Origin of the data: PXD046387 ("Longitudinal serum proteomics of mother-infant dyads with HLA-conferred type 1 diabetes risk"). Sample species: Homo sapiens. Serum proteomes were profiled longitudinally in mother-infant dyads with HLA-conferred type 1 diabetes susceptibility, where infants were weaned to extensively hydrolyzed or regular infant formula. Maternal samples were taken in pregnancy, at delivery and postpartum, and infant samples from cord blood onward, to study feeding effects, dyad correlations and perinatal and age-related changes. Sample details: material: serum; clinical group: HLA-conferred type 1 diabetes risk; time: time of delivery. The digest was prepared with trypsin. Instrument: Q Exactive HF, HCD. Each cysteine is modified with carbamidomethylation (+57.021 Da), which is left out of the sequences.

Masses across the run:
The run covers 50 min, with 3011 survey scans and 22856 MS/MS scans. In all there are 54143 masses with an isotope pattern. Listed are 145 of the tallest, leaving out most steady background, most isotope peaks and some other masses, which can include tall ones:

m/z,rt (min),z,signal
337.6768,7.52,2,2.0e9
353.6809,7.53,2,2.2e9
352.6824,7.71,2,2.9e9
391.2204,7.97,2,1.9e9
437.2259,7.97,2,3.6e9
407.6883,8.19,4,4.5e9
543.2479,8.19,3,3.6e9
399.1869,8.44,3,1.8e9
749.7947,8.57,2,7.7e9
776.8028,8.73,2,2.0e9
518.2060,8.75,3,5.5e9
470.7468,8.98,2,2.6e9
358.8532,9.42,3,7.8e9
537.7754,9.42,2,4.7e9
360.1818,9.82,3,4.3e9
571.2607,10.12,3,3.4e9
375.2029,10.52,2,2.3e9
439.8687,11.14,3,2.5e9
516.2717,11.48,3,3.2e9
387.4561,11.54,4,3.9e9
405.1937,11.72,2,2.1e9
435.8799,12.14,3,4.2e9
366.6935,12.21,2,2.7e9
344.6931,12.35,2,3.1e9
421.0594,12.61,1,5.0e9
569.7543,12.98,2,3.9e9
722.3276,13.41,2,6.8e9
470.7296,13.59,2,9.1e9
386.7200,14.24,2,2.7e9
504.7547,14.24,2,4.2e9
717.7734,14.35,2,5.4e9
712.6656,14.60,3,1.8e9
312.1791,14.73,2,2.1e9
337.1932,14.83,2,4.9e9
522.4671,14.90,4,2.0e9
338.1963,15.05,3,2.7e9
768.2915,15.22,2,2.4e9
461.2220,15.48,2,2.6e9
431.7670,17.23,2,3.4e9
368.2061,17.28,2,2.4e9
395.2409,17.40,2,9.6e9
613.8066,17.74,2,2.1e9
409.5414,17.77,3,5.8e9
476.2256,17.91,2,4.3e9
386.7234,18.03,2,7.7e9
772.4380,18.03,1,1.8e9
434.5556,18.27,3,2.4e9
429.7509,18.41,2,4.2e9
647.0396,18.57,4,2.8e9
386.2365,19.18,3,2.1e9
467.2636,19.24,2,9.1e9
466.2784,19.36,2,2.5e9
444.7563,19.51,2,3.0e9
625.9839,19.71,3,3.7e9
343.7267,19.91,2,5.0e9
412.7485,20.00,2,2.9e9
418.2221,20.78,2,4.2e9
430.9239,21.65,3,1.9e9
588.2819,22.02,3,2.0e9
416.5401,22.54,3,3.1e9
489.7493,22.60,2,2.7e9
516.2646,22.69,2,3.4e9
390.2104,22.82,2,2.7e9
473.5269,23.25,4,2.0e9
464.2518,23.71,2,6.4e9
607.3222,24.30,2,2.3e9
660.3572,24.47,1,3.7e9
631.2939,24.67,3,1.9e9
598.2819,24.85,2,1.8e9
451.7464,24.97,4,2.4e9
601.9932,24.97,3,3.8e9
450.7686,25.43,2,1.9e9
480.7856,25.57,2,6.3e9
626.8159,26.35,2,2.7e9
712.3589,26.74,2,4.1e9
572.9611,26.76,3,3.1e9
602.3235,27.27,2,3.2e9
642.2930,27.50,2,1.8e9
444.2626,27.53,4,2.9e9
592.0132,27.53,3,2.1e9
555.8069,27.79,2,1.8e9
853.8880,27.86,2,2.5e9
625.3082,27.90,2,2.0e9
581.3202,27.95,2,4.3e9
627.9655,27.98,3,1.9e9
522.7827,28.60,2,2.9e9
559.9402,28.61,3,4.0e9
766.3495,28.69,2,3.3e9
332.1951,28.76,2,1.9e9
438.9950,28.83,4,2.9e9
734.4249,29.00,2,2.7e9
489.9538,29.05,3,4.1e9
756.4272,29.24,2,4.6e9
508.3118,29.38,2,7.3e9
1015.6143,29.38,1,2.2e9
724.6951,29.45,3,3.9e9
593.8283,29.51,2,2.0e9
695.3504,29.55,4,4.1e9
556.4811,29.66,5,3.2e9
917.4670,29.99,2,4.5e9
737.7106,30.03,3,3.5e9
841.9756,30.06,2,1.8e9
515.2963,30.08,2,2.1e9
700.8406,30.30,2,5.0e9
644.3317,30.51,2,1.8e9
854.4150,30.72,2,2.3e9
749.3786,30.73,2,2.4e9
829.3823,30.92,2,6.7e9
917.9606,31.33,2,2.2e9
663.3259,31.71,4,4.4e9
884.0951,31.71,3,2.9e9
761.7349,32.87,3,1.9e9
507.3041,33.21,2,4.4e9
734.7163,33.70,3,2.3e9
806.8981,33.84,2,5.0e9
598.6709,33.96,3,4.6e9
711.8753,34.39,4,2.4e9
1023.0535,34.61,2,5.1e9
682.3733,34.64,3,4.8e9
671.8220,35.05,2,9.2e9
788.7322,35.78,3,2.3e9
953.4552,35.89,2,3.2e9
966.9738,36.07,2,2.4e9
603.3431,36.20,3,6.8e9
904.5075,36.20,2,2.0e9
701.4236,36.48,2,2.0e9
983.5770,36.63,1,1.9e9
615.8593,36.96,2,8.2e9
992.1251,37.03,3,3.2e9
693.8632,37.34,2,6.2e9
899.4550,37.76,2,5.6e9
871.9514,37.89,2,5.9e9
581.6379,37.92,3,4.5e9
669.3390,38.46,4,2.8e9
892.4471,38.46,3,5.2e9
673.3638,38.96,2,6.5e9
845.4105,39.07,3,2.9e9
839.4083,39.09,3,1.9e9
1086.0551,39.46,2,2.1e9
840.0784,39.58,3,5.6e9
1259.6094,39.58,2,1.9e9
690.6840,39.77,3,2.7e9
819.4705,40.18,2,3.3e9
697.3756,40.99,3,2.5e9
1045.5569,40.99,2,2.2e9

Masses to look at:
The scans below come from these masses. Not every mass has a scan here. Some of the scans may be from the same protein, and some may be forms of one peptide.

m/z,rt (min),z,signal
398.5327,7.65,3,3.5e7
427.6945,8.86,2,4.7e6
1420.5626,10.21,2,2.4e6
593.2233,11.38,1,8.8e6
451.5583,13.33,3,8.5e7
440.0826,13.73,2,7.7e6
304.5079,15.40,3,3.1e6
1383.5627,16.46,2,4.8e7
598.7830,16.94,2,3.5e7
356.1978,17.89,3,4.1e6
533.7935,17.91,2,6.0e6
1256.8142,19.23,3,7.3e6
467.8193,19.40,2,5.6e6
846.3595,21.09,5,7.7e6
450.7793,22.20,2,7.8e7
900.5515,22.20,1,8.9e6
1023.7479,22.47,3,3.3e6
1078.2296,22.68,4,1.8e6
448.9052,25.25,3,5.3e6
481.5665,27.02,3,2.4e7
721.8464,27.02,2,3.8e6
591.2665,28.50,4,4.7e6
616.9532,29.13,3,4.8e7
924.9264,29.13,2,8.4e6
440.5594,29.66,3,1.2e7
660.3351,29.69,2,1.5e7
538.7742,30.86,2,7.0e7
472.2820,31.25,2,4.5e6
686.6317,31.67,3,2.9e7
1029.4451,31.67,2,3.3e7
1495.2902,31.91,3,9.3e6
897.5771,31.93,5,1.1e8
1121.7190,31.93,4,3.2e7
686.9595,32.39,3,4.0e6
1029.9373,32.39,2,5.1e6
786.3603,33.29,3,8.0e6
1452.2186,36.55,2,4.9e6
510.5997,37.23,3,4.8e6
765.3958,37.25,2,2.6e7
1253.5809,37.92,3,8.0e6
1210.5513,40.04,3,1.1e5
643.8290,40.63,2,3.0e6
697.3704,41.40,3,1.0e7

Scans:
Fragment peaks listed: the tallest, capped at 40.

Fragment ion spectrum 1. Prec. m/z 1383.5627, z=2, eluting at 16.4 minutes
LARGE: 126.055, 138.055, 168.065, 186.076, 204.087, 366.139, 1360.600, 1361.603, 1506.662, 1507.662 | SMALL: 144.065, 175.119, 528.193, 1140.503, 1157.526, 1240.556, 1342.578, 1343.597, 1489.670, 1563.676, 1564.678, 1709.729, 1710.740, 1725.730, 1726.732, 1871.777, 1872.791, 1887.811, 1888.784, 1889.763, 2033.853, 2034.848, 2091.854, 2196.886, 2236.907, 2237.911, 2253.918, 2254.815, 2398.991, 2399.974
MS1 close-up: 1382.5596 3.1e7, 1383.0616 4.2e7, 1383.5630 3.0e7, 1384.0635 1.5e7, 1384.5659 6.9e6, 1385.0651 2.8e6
Candidate peptides: not identified

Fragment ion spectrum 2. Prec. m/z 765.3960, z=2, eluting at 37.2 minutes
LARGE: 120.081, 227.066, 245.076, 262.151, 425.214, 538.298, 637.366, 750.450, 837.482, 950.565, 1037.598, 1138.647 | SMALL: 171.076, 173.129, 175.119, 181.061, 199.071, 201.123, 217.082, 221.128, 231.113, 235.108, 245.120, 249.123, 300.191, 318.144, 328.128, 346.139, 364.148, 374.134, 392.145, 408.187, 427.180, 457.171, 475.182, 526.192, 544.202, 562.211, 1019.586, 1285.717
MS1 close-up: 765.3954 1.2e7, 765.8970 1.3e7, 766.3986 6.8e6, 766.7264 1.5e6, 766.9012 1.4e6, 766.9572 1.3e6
Candidate peptides:
1) EDFTSLSLVLYSR (prob. 99%)
Identified fragments:
imm. F: 120.081
int. SL-CO: 173.129
y1: 175.119
int. SL: 201.123
a2: 217.082
int. FT-CO: 221.128
b2-H2O: 227.066
int. FT-H2O: 231.113
b2: 245.076
int. FT: 249.123
y2: 262.151
int. SLV: 300.191
a3: 364.148
b3-H2O: 374.134
b3: 392.145
y3-NH3: 408.187
y3: 425.214
b4-H2O: 475.182
y4: 538.298
b5-H2O: 562.211
y5: 637.366
y6: 750.450
y7: 837.482
y8: 950.565
y9-H2O: 1019.586
y9: 1037.598
y10: 1138.647
y11: 1285.717

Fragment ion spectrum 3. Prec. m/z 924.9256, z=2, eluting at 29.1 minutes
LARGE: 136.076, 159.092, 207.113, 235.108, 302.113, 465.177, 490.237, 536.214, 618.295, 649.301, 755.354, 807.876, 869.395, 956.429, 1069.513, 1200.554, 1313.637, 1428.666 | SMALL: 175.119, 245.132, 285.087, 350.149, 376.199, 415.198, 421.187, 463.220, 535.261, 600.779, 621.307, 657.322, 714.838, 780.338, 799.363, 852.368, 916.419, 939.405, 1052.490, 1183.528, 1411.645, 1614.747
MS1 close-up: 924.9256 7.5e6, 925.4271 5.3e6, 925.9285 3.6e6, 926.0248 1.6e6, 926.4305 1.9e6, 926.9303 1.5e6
Candidate peptides:
1) AYWDIMISNHQNSNR (prob. 99%)
Identified fragments:
imm. Y: 136.076
imm. W: 159.092
y1: 175.119
a2: 207.113
b2: 235.108
int. IM: 245.132
int. WD: 302.113
int. YW: 350.149
int. WDI: 415.198
b3: 421.187
int. YWD: 465.177
y4: 490.237
y9²⁺: 535.261
b4: 536.214
y10²⁺: 600.779
y5: 618.295
a5: 621.307
b5: 649.301
y11²⁺: 657.322
y12²⁺: 714.838
y6: 755.354
b6: 780.338
y13-NH3²⁺: 799.363
y13²⁺: 807.876
y7-NH3: 852.368
y7: 869.395
parent-NH3²⁺: 916.419
y8-NH3: 939.405
y8: 956.429
y9-NH3: 1052.490
y9: 1069.513
y10-NH3: 1183.528
y10: 1200.554
y11: 1313.637
y12-NH3: 1411.645
y12: 1428.666
y13: 1614.747

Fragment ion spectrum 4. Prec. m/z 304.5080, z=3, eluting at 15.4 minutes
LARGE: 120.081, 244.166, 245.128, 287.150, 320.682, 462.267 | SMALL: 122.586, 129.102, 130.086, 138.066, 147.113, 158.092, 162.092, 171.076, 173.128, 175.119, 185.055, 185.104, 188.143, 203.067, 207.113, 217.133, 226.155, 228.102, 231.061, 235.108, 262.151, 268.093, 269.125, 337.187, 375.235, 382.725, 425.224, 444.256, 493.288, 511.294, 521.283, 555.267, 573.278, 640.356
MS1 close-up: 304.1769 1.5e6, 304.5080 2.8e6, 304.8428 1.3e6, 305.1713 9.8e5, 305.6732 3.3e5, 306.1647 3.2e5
Candidate peptides:
1) FRPD[Dehydrated]GLPK (prob. 85%)
2) another sequence or form (prob. 15%)
Identified fragments:
imm. F: 120.081
y2²⁺: 122.586
y1-H2O: 129.102
y1-NH3: 130.086
y1: 147.113
y2-H2O: 226.155
y2: 244.166
b2-NH3: 287.150
y7²⁺: 382.725
b5: 555.267

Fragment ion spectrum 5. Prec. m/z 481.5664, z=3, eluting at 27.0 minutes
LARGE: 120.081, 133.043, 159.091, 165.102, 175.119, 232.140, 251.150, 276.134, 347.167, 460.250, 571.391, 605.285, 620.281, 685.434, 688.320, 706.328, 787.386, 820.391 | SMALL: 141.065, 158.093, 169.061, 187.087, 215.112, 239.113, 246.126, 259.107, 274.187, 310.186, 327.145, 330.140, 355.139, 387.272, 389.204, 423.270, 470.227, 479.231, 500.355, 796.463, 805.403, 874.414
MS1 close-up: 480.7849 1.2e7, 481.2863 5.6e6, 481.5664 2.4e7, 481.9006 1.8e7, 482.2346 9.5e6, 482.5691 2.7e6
Candidate peptides:
1) EGWIHTVCIN[Deamidated]GR (prob. 99%)
Identified fragments:
imm. C(cam): 133.043
y1-NH3: 158.093
imm. W: 159.091
b2-H2O: 169.061
y1: 175.119
y2-NH3: 215.112
y2: 232.140
int. HT: 239.113
int. IH: 251.150
y3-NH3: 330.140
y3: 347.167
b3-H2O: 355.139
y4: 460.250
y8-H2O²⁺: 470.227
y8²⁺: 479.231
b5-H2O: 605.285
y5: 620.281
b6-H2O: 706.328
b7-H2O: 805.403
y7: 820.391

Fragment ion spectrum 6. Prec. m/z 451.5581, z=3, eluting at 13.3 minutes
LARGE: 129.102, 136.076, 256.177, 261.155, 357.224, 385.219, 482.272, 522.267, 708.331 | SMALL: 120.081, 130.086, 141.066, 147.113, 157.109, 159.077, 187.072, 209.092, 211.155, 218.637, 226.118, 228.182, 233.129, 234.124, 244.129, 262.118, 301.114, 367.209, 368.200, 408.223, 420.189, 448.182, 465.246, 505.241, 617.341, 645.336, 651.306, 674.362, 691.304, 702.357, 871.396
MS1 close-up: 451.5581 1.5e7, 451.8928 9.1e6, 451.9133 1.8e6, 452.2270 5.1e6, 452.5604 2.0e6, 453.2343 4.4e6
Candidate peptides:
1) RVEPYGENFNK (prob. 99%)
Identified fragments:
b2-NH3²⁺: 120.081
y1-H2O: 129.102
y1-NH3: 130.086
imm. Y: 136.076
y1: 147.113
int. GE-CO: 159.077
int. GE: 187.072
a2: 228.182
b4-NH3²⁺: 233.129
int. NF-CO: 234.124
y2-NH3: 244.129
b2: 256.177
y2: 261.155
int. NF: 262.118
int. GEN: 301.114
a3: 357.224
b3-H2O: 367.209
b3: 385.219
y3: 408.223
int. GENF: 448.182
b4-NH3: 465.246
b4: 482.272
y4-NH3: 505.241
y4: 522.267
a5: 617.341
b5: 645.336
y5: 651.306
a6: 674.362
y6-NH3: 691.304
b6: 702.357
y6: 708.331
y7: 871.396

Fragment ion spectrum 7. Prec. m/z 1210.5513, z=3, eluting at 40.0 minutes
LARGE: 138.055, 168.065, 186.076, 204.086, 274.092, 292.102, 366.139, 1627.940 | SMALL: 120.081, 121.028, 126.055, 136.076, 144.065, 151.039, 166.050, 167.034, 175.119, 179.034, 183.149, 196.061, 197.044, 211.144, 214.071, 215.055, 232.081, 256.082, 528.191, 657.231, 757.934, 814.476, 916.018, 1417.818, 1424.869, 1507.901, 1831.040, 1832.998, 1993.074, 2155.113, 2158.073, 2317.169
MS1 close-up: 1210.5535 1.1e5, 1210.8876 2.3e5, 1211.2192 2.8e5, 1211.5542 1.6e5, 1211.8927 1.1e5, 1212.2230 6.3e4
Candidate peptides: unknown

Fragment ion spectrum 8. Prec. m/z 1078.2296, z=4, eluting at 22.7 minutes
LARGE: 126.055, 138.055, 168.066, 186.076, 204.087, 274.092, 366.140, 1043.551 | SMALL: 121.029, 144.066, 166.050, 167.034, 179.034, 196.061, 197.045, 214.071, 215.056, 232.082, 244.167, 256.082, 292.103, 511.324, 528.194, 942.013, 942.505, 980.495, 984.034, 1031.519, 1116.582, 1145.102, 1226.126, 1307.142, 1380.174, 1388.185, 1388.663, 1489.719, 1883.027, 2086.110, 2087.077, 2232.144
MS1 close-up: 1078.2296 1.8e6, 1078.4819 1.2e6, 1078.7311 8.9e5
Candidate peptides: no peptide assigned

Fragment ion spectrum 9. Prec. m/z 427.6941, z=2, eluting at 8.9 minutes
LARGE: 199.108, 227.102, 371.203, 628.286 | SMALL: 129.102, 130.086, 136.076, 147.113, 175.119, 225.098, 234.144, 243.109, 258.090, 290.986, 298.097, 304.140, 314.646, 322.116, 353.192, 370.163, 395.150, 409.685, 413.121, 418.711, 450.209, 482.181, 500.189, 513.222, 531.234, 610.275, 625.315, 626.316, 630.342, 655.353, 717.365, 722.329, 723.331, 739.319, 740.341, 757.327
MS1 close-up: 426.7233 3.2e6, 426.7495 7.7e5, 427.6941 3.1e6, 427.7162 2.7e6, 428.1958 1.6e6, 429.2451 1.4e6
Candidate peptides:
1) PEPCHSK (prob. 99%)
Identified fragments:
y1-H2O: 129.102
y1-NH3: 130.086
y1: 147.113
a2: 199.108
int. HS: 225.098
b2: 227.102
y2: 234.144
int. PC: 258.090
int. CH: 298.097
y5²⁺: 314.646
y3-H2O: 353.192
y6-H2O²⁺: 370.163
y3: 371.203
int. PCH: 395.150
int. PCHS: 482.181
y4-H2O: 513.222
y4: 531.234
y5-H2O: 610.275
y5: 628.286
y6-H2O: 739.319
y6: 757.327

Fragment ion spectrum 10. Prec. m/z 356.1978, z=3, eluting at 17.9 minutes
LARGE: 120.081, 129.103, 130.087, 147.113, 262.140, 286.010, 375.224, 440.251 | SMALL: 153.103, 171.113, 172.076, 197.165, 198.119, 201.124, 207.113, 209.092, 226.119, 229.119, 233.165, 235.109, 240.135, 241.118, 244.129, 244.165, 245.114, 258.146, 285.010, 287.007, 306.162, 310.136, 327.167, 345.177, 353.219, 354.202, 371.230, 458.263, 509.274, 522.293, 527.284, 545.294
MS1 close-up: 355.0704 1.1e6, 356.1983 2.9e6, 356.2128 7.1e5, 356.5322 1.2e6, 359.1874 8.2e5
Candidate peptides:
1) KELSSFIDK (prob. 99%)
Identified fragments:
imm. F: 120.081
y1-H2O: 129.103
y1-NH3: 130.087
y1: 147.113
int. LS: 201.124
int. SF-CO: 207.113
int. ID: 229.119
int. SF: 235.109
b2-H2O: 240.135
b2-NH3: 241.118
y2-H2O: 244.129
y2-NH3: 245.114
b2: 258.146
y2: 262.140
b3-H2O: 353.219
b3-NH3: 354.202
b3: 371.230
y3: 375.224
b4-H2O: 440.251
b4: 458.263
y4: 522.293
b5-H2O: 527.284
b5: 545.294

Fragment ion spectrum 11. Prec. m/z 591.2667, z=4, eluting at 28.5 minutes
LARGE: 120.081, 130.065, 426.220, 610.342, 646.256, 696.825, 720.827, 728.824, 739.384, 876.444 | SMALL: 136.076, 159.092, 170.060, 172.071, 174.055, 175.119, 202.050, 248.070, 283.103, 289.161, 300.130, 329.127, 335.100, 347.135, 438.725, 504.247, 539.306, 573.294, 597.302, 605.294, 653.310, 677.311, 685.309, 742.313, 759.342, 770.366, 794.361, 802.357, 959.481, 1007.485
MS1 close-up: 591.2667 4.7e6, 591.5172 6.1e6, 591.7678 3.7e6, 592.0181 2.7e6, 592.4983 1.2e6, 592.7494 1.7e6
Candidate peptides:
1) W[Dioxidation]QQGNIFSCSVM[Oxidation]HEALHNR (prob. 90%)
Identified fragments:
imm. F: 120.081
imm. W: 159.092
int. GN: 172.071
y1: 175.119
int. SC: 248.070
y2: 289.161
int. QGN: 300.130
b2-H2O: 329.127
int. SCS: 335.100
b2: 347.135
y3: 426.220
y7²⁺: 438.725
y4: 539.306
y10-CH4SO²⁺: 573.294
y10²⁺: 605.294
y5: 610.342
b5: 646.256
y11-CH4SO²⁺: 653.310
y11²⁺: 685.309
y12-CH4SO²⁺: 696.825
y12²⁺: 728.824
y6: 739.384
b6-NH3: 742.313
b6: 759.342
y13²⁺: 802.357
y7: 876.444
y8-CH4SO: 959.481

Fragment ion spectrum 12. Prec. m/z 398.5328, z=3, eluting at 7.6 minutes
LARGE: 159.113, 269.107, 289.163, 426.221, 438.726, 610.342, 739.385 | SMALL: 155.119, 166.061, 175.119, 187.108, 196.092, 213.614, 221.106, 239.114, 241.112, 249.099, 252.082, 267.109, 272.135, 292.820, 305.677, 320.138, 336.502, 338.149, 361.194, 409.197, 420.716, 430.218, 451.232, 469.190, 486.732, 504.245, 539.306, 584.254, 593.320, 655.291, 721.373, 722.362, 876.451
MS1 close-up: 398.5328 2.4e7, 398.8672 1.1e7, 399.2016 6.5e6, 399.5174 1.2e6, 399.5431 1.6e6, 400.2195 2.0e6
Compared with scan 11, the neutral mass is about 1168.46 Da lighter. The peaks in common include scan 11's y1, y2, y3, y4, y5, y6, y7 and y7²⁺.
Candidate peptides:
1) SVMHEALHNR (prob. 99%)
Identified fragments:
a2: 159.113
y1: 175.119
b2: 187.108
y3²⁺: 213.614
int. HE-CO: 239.114
int. MH-CO: 241.112
int. HE-H2O: 249.099
int. HE: 267.109
int. MH: 269.107
y2-NH3: 272.135
y2: 289.163
y7³⁺: 292.820
y5²⁺: 305.677
int. HEA-H2O: 320.138
y8³⁺: 336.502
int. HEA: 338.149
y6-H2O²⁺: 361.194
y3-NH3: 409.197
y3: 426.221
y7²⁺: 438.726
int. HEAL: 451.232
int. MHEA: 469.190
y8²⁺: 504.245
y4: 539.306
b5: 584.254
y5-NH3: 593.320
y5: 610.342
b6: 655.291
y6-H2O: 721.373
y6-NH3: 722.362
y6: 739.385
y7: 876.451

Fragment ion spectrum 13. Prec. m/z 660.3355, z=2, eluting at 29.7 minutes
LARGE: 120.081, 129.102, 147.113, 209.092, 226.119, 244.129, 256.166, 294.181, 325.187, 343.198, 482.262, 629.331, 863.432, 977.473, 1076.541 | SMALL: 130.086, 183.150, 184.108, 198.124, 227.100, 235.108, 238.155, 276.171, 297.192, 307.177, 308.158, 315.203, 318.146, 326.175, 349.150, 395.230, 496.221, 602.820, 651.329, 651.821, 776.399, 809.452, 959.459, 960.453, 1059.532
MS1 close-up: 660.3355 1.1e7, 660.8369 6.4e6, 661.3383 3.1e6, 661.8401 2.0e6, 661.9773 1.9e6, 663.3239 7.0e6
Candidate peptides:
1) DKVNSFFSTFK (prob. 99%)
Identified fragments:
imm. F: 120.081
y1-H2O: 129.102
y1-NH3: 130.086
y1: 147.113
b2-H2O: 226.119
b2-NH3: 227.100
int. SF: 235.108
b2: 244.129
y2-H2O: 276.171
y2: 294.181
a3: 315.203
b3-H2O: 325.187
b3-NH3: 326.175
b3: 343.198
int. NSF: 349.150
y3: 395.230
y4: 482.262
int. NSFF: 496.221
y10²⁺: 602.820
y5: 629.331
parent-H2O²⁺: 651.329
parent-NH3²⁺: 651.821
y6: 776.399
y7: 863.432
y8-H2O: 959.459
y8-NH3: 960.453
y8: 977.473
y9: 1076.541

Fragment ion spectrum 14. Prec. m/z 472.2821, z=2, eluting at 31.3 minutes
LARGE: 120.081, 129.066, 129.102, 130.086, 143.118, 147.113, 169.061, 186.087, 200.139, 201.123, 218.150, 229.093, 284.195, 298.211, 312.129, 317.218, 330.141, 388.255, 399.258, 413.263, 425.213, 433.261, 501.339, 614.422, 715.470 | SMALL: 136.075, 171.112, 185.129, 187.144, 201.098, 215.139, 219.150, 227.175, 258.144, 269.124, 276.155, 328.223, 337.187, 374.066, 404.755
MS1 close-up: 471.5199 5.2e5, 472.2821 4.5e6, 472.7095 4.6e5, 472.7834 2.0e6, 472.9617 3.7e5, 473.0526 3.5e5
Candidate peptides:
1) [Carbamyl]-GQTLLAVAK (prob. 90%)
Identified fragments:
y1-H2O: 129.102
y1-NH3: 130.086
int. AV-CO: 143.118
y1: 147.113
int. AV: 171.112
int. LA: 185.129
int. TL-CO: 187.144
y2-H2O: 200.139
a2: 201.098
y2-NH3: 201.123
int. TL: 215.139
y2: 218.150
int. LL: 227.175
b2: 229.093
int. LAV: 284.195
int. LLA: 298.211
b3-H2O: 312.129
y3: 317.218
int. TLL: 328.223
b3: 330.141
y4: 388.255
int. TLLA: 399.258
y8-H2O²⁺: 413.263
b4-H2O: 425.213
y5: 501.339
y6: 614.422
y7: 715.470

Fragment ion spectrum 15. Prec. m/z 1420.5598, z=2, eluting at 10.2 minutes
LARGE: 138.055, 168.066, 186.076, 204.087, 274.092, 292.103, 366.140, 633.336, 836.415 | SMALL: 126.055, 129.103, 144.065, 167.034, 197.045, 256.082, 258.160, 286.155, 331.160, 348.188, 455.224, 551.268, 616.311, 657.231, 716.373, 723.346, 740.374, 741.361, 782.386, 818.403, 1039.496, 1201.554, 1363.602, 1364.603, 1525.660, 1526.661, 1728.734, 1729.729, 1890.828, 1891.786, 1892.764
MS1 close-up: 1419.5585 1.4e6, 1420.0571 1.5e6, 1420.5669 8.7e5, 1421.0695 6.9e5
Candidate peptides: not identified

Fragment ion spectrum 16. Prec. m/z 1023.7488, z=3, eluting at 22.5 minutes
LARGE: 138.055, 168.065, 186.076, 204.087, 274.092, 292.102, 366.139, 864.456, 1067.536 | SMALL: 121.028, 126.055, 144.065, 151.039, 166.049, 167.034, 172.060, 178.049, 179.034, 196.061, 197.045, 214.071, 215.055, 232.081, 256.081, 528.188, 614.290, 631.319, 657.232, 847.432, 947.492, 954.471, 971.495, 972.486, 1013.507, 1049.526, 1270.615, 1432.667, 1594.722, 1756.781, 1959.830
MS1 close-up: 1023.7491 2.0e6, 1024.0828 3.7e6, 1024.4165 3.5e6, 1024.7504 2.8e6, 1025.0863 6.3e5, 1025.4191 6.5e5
Candidate peptides: no confident match

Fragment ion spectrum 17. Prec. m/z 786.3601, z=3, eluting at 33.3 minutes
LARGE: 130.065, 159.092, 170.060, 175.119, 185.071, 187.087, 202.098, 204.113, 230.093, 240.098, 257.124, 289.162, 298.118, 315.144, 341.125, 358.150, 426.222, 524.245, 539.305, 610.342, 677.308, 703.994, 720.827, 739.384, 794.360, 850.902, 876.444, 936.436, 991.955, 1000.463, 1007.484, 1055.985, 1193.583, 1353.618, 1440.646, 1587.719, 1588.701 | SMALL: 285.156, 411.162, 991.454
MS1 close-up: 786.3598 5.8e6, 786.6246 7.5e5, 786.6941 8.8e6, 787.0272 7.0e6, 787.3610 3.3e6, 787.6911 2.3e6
Relative to scan 12, the neutral mass is about 1163.48 Da heavier. Recurring here: scan 12's y1, y2, y3, y4, y5, y6 and y7.
Candidate peptides:
1) [Carbamyl]-WQQGNIFSCSVMHEALHNR (prob. 65%)
2) another sequence or form (prob. 35%)
Identified fragments:
imm. W: 159.092
y1: 175.119
a1: 202.098
b1: 230.093
int. QQ: 257.124
int. GNI: 285.156
y2: 289.162
b2-NH3: 341.125
b2: 358.150
y3: 426.222
y4: 539.305
y5: 610.342
y11²⁺: 677.308
y12²⁺: 720.827
y6: 739.384
y13²⁺: 794.360
y14²⁺: 850.902
y7: 876.444
y16²⁺: 936.436
y17-H2O²⁺: 991.454
y17-NH3²⁺: 991.955
y17²⁺: 1000.463
y8: 1007.484
y18-NH3²⁺: 1055.985
y10: 1193.583
y11: 1353.618
y12: 1440.646
y13: 1587.719

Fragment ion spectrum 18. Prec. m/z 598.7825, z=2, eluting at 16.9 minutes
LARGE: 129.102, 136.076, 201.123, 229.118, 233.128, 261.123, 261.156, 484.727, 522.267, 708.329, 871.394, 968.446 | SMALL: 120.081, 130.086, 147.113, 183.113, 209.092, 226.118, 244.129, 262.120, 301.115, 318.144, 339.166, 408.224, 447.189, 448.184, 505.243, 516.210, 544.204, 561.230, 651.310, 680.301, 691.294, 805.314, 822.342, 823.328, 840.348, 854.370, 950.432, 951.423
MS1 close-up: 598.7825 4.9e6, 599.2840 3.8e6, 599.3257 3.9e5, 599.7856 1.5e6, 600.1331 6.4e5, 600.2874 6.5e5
Relative to scan 6, the neutral mass is about 156.10 Da lighter. Shared peaks include that scan's y1, y2, y3, y4, y5, y6 and y7. Moved by the same mass: that scan's b3 to 229.118 (b2 here).
Candidate peptides:
1) VEPYGENFNK (prob. 99%)
Identified fragments:
imm. F: 120.081
y1-H2O: 129.102
y1-NH3: 130.086
imm. Y: 136.076
y1: 147.113
a2: 201.123
b2: 229.118
int. PY-CO: 233.128
y2-NH3: 244.129
int. PY: 261.123
y2: 261.156
int. NF: 262.120
int. GEN: 301.115
int. PYG: 318.144
y3: 408.224
int. EPYG: 447.189
int. GENF: 448.184
y8²⁺: 484.727
y4-NH3: 505.243
y4: 522.267
int. PYGEN: 561.230
y5: 651.310
y6: 708.329
y7-NH3: 854.370
y7: 871.394
y8-H2O: 950.432
y8-NH3: 951.423
y8: 968.446

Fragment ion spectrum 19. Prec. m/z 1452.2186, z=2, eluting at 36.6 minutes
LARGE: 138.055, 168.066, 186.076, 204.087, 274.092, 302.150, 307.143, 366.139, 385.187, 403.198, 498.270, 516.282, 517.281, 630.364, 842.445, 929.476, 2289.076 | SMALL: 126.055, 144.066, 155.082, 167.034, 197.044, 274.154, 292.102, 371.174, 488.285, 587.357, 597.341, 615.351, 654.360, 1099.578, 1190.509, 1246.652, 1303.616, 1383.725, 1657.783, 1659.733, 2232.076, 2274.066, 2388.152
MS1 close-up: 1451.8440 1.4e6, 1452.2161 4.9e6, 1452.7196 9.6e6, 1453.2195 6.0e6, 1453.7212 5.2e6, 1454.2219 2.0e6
Candidate peptides:
1) PGFTIVGPNSVQCYHFGLSPDLPICK (prob. 99%)
Identified fragments:
b2: 155.082
a3: 274.154
b3: 302.150
y2: 307.143
int. PIC: 371.174
b4-H2O: 385.187
b4: 403.198
a5: 488.285
b5-H2O: 498.270
b5: 516.282
y4: 517.281
a6: 587.357
b6-H2O: 597.341
b6: 615.351
y5: 630.364
b7-H2O: 654.360
y7: 842.445
y8: 929.476
y10: 1099.578
y11: 1246.652
b15: 1657.783
y19: 2232.076
b21: 2274.066
y20: 2289.076
y21: 2388.152

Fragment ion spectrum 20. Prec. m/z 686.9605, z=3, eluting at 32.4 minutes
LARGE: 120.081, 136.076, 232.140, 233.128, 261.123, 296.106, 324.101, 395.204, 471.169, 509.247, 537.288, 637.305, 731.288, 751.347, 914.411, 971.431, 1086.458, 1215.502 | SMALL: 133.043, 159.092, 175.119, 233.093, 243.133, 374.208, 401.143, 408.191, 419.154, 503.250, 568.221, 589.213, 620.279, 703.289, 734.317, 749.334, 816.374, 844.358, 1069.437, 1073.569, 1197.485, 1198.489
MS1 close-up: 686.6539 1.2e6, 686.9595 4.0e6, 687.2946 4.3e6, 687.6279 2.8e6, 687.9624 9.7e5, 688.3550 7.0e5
Candidate peptides:
1) CYFPYLEN[Deamidated]GYNQNYGR (prob. 99%)
Identified fragments:
imm. F: 120.081
a1: 133.043
imm. Y: 136.076
y1: 175.119
y2: 232.140
int. PY-CO: 233.128
int. LE: 243.133
int. PY: 261.123
a2: 296.106
b2: 324.101
int. PYL: 374.208
y3: 395.204
int. YFP: 408.191
b3: 471.169
int. PYLE: 503.250
y4: 509.247
b4: 568.221
y5-NH3: 620.279
y5: 637.305
a5: 703.289
b5: 731.288
y6-NH3: 734.317
y6: 751.347
y7: 914.411
y8: 971.431
y9-NH3: 1069.437
y9: 1086.458
y10-H2O: 1197.485
y10-H2O+i: 1198.489
y10: 1215.502

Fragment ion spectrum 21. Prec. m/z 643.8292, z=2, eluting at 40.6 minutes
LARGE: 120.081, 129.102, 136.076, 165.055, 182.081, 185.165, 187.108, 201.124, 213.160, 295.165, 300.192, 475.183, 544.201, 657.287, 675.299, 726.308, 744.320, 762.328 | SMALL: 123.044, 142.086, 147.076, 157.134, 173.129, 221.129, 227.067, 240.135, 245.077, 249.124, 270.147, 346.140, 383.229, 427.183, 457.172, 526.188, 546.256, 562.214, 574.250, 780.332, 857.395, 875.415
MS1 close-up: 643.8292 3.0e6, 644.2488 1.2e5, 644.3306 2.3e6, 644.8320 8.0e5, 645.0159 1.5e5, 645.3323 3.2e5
Compared with scan 2, the neutral mass is about 243.13 Da lighter. Shared peaks include scan 2's b2. Moved by the same mass: that scan's y3 to 182.081 (y1 here), y4 to 295.165 (y2 here).
Candidate peptides:
1) EDFTSLSLVLY (prob. 90%)
Identified fragments:
imm. F: 120.081
imm. Y: 136.076
int. SL-CO: 173.129
y1: 182.081
int. LV-CO: 185.165
int. SL: 201.124
int. LV: 213.160
int. FT-CO: 221.129
b2-H2O: 227.067
b2: 245.077
int. FT: 249.124
y2: 295.165
int. SLV: 300.192
b4-H2O: 475.183
b5-H2O: 562.214
b6-H2O: 675.299
b7-H2O: 762.328
b7: 780.332
b8-H2O: 875.415

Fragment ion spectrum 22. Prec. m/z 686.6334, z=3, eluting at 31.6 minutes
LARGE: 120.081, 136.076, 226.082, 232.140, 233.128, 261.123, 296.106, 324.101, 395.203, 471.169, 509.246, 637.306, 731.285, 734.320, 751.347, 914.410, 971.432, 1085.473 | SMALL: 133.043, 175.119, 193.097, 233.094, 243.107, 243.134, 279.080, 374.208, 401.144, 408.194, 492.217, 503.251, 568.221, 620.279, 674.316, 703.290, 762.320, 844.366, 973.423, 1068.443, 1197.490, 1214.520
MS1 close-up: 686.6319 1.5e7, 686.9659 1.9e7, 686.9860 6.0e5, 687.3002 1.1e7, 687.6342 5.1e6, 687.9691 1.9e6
Against scan 20, the neutral mass is about 0.98 Da lighter. Recurring here: scan 20's y1, y2, y3, y4, y5, y6, y7 and y8. Moved by the same mass: scan 20's y9 to 1085.473, y10 to 1214.520.
Candidate peptides:
1) CYFPYLENGYNQNYGR (prob. 99%)
Identified fragments:
imm. F: 120.081
a1: 133.043
imm. Y: 136.076
y1: 175.119
y2: 232.140
int. PY-CO: 233.128
int. NQ: 243.107
int. LE: 243.134
int. PY: 261.123
a2: 296.106
b2: 324.101
int. PYL: 374.208
y3: 395.203
int. YFP: 408.194
b3: 471.169
y4-NH3: 492.217
int. PYLE: 503.251
y4: 509.246
b4: 568.221
y5-NH3: 620.279
y5: 637.306
int. PYLENG: 674.316
a5: 703.290
b5: 731.285
y6-NH3: 734.320
y6: 751.347
b6: 844.366
y7: 914.410
y8: 971.432
y9-NH3: 1068.443
y9: 1085.473
y10-NH3: 1197.490
y10: 1214.520

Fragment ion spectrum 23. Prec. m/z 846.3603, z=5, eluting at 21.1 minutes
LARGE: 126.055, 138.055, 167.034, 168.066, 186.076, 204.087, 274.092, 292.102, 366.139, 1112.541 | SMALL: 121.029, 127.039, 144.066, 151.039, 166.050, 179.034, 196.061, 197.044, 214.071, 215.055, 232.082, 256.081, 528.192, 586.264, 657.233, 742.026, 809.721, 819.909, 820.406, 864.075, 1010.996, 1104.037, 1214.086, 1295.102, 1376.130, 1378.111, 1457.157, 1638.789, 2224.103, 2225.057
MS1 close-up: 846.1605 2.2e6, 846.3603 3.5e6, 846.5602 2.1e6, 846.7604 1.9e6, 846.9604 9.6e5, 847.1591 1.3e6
Candidate peptides: no peptide assigned

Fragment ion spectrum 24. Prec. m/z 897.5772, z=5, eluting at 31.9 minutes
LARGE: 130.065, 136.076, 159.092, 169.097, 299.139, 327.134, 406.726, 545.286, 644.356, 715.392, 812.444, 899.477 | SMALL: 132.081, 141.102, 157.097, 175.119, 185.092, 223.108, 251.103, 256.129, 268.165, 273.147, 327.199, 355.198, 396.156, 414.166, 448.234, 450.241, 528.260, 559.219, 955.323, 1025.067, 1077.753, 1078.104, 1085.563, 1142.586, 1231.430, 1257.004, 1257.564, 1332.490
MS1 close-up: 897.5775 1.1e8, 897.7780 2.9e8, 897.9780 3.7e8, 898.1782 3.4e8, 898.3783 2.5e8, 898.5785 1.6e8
Candidate peptides:
1) YYSYYCDEHFETPSGSYWDHIHCTQDGWSPAVPCLR (prob. 90%)
Identified fragments:
imm. Y: 136.076
int. PA-CO: 141.102
int. PS-CO: 157.097
imm. W: 159.092
int. PA: 169.097
y1: 175.119
int. PS: 185.092
int. YS-CO: 223.108
int. YS: 251.103
int. SPA: 256.129
int. PAV: 268.165
y4²⁺: 273.147
a2: 299.139
b2: 327.134
int. SPAV: 355.198
b3-H2O: 396.156
y7²⁺: 406.726
b3: 414.166
y3: 448.234
y8²⁺: 450.241
y4-NH3: 528.260
y4: 545.286
b4-H2O: 559.219
y5: 644.356
y6: 715.392
y7: 812.444
y8: 899.477
y9: 1085.563
y10: 1142.586

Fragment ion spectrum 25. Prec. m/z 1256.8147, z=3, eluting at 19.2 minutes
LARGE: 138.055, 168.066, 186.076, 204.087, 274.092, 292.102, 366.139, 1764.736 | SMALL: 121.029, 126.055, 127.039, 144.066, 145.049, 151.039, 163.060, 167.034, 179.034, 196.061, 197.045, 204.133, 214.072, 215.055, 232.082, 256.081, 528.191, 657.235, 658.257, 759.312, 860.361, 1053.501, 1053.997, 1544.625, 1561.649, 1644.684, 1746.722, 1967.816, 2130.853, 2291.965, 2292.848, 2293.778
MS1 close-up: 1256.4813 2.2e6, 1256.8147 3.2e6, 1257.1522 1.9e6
Candidate peptides:
1) ISEEN[Glycan:HexNAc4Hex5NeuAc2]ETTCYMGK at M+2 (prob. 90%)
Identified fragments:
HexNAc fragment: 138.055
HexNAc fragment: 144.066
HexNAc-2H2O: 168.066
HexNAc-H2O: 186.076
HexNAc: 204.087
y2: 204.133
NeuAc-H2O: 274.092
NeuAc: 292.102
HexHexNAc: 366.139
Hex2HexNAc: 528.191
HexHexNAcNeuAc: 657.235
y5: 658.257
y6: 759.312
y7: 860.361
Y0: 1561.649
Y1: 1764.736
Y2: 1967.816

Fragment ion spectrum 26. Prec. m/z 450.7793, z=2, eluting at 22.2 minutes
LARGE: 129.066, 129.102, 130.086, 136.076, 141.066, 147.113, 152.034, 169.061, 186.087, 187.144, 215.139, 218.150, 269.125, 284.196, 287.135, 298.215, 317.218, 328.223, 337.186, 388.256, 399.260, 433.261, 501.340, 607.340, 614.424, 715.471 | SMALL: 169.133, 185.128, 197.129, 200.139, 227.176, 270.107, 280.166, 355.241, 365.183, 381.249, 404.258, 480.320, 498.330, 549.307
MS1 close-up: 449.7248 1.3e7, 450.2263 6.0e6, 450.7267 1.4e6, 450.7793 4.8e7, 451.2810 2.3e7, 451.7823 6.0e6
Relative to scan 14, this peptide measures about 43.01 Da lighter. Recurring here: that scan's y1, y2, y3, y4, y5, y6 and y7. Shifted by that mass: scan 14's b2 to 186.087, b3 to 287.135.
Candidate peptides:
1) GQTLLAVAK (prob. 99%)
Identified fragments:
y1-H2O: 129.102
y1-NH3: 130.086
y1: 147.113
b2-NH3: 169.061
int. LA: 185.128
b2: 186.087
int. TL-CO: 187.144
int. TL-H2O: 197.129
y2-H2O: 200.139
int. TL: 215.139
y2: 218.150
int. LL: 227.176
b3-H2O: 269.125
b3-NH3: 270.107
int. LAV: 284.196
b3: 287.135
int. LLA: 298.215
y3: 317.218
int. TLL: 328.223
y4: 388.256
int. TLLA: 399.260
y5: 501.340
y6: 614.424
y7: 715.471

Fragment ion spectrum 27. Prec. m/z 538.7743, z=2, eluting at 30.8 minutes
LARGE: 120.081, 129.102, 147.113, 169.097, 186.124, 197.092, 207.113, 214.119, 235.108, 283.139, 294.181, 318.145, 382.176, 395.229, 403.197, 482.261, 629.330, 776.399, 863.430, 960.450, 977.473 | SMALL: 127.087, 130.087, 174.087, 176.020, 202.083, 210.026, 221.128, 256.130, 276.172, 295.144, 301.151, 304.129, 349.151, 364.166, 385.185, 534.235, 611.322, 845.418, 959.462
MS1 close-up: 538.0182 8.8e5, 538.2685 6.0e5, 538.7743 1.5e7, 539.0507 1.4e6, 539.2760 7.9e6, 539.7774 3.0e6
Relative to scan 13, this peptide measures about 243.12 Da lighter. Shared peaks include that scan's y1, y2, y3, y4, y5, y6, y7 and y8.
Candidate peptides:
1) VNSFFSTFK (prob. 99%)
Identified fragments:
imm. F: 120.081
y1-H2O: 129.102
y1-NH3: 130.087
y1: 147.113
int. NS-CO: 174.087
a2: 186.124
b2-NH3: 197.092
int. NS: 202.083
int. SF-CO: 207.113
b2: 214.119
int. SF: 235.108
y2-H2O: 276.172
b3-H2O: 283.139
y2: 294.181
int. FF: 295.144
b3: 301.151
int. NSF: 349.151
int. SFF-H2O: 364.166
int. SFF: 382.176
y3: 395.229
y4: 482.261
y5-H2O: 611.322
y5: 629.330
y6: 776.399
y7-H2O: 845.418
y7: 863.430
y8-H2O: 959.462
y8-NH3: 960.450
y8: 977.473

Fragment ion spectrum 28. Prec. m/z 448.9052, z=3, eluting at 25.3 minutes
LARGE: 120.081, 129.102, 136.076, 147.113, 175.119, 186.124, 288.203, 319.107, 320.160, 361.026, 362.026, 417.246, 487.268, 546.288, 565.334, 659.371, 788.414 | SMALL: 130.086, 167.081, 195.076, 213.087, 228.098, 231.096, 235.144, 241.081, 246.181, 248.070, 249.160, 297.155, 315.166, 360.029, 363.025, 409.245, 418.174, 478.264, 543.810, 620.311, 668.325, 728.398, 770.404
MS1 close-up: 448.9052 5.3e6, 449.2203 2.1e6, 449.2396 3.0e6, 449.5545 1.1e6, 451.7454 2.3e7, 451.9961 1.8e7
Candidate peptides:
1) EEIGKELEELR (prob. 99%)
Identified fragments:
y1: 175.119
a2: 231.096
b2-H2O: 241.081
y2: 288.203
int. GKE-H2O: 297.155
int. GKE: 315.166
y3: 417.246
y8-H2O²⁺: 478.264
y8²⁺: 487.268
y9²⁺: 543.810
y4: 546.288
y5: 659.371
b6-H2O: 668.325
y6-H2O: 770.404
y6: 788.414
Looks chimeric with: SCAVAEYGVYVK (3+, m/z 449.22): y1 147.113, y2 246.181, b2 248.070, b3 319.107, y3 409.245, b4 418.174, y5 565.334, y6 728.398

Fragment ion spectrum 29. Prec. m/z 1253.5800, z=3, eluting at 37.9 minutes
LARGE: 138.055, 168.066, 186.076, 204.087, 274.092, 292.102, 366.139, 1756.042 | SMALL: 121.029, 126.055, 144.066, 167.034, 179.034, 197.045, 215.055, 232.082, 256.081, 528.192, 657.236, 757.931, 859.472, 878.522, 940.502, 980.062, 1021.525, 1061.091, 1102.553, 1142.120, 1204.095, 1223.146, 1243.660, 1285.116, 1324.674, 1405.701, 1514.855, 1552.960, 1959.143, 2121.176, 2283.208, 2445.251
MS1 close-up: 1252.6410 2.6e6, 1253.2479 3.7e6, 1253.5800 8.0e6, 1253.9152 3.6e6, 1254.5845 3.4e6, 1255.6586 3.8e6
Candidate peptides: unassigned

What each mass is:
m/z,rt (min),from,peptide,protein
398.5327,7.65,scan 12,SVMHEALHNR,IGHG3
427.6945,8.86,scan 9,PEPCHSK,KLKB1
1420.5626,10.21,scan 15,no label,-
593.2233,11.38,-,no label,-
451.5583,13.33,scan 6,RVEPYGENFNK,APOA4
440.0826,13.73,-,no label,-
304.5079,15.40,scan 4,FRPD[Dehydrated]GLPK,SAA4
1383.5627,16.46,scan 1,no label,-
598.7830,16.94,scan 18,VEPYGENFNK,APOA4
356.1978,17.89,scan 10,KELSSFIDK,GC
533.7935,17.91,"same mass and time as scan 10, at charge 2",KELSSFIDK,GC
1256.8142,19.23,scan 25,ISEEN[Glycan:HexNAc4Hex5NeuAc2]ETTCYMGK at M+2,CFH
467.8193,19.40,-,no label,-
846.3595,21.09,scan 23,no label,-
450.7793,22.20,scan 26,GQTLLAVAK,LRG1
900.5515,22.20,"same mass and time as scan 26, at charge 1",GQTLLAVAK,LRG1
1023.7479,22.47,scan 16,no label,-
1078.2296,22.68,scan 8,no label,-
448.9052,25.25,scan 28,EEIGKELEELR,APOA4
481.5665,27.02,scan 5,EGWIHTVCIN[Deamidated]GR,CFH
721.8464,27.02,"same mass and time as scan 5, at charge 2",EGWIHTVCIN[Deamidated]GR,CFH
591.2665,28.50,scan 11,W[Dioxidation]QQGNIFSCSVM[Oxidation]HEALHNR,IGHG3
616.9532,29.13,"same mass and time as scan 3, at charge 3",AYWDIMISNHQNSNR,SAA4
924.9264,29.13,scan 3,AYWDIMISNHQNSNR,SAA4
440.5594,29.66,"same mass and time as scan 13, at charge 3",DKVNSFFSTFK,APOA4
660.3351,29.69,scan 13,DKVNSFFSTFK,APOA4
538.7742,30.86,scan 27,VNSFFSTFK,APOA4
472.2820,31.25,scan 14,[Carbamyl]-GQTLLAVAK,LRG1
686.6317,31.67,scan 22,CYFPYLENGYNQNYGR,CFH (or a close relative)
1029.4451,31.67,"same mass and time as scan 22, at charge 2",CYFPYLENGYNQNYGR,CFH (or a close relative)
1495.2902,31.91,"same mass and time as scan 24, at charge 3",YYSYYCDEHFETPSGSYWDHIHCTQDGWSPAVPCLR,CFH
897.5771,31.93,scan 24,YYSYYCDEHFETPSGSYWDHIHCTQDGWSPAVPCLR,CFH
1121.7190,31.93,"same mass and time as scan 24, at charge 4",YYSYYCDEHFETPSGSYWDHIHCTQDGWSPAVPCLR,CFH
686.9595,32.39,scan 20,CYFPYLEN[Deamidated]GYNQNYGR,CFH (or a close relative)
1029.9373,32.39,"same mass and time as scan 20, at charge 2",CYFPYLEN[Deamidated]GYNQNYGR,CFH (or a close relative)
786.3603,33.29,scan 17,[Carbamyl]-WQQGNIFSCSVMHEALHNR (uncertain),"IGHG3, if the peptide is right"
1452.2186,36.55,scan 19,PGFTIVGPNSVQCYHFGLSPDLPICK,CFH
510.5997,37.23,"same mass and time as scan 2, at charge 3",EDFTSLSLVLYSR,GC
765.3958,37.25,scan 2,EDFTSLSLVLYSR,GC
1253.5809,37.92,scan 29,no label,-
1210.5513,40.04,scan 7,no label,-
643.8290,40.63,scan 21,EDFTSLSLVLY,GC
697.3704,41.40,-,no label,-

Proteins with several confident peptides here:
- Scans 2, 10 and 21: 3 peptides of Vitamin D-binding protein (GC, P02774). These scans cover residues 38-50 and 394-402 of its 474 residues.
- Scans 3 and 4: 2 peptides of Serum amyloid A-4 protein (SAA4, P35542). These scans cover residues 38-52 and 121-128 of its 130 residues.
- Scans 5, 19, 20, 22, 24 and 25: 5 peptides of Complement factor H (CFH, P08603). These scans cover residues 352-387, 389-404, 599-624, 785-796 and 907-919 of its 1231 residues. 1 of the peptides could also come from a close relative.
- Scans 6, 13, 18, 27 and 28: 5 peptides of Apolipoprotein A-IV (APOA4, P06727). These scans cover residues 100-110, 306-316 and 349-359 of its 396 residues.
- Scans 11 and 12: 2 peptides of Immunoglobulin heavy constant gamma 3 (IGHG3, P01860). These scans cover residues 347-365 of its 446 residues. Scan 17 may belong here too.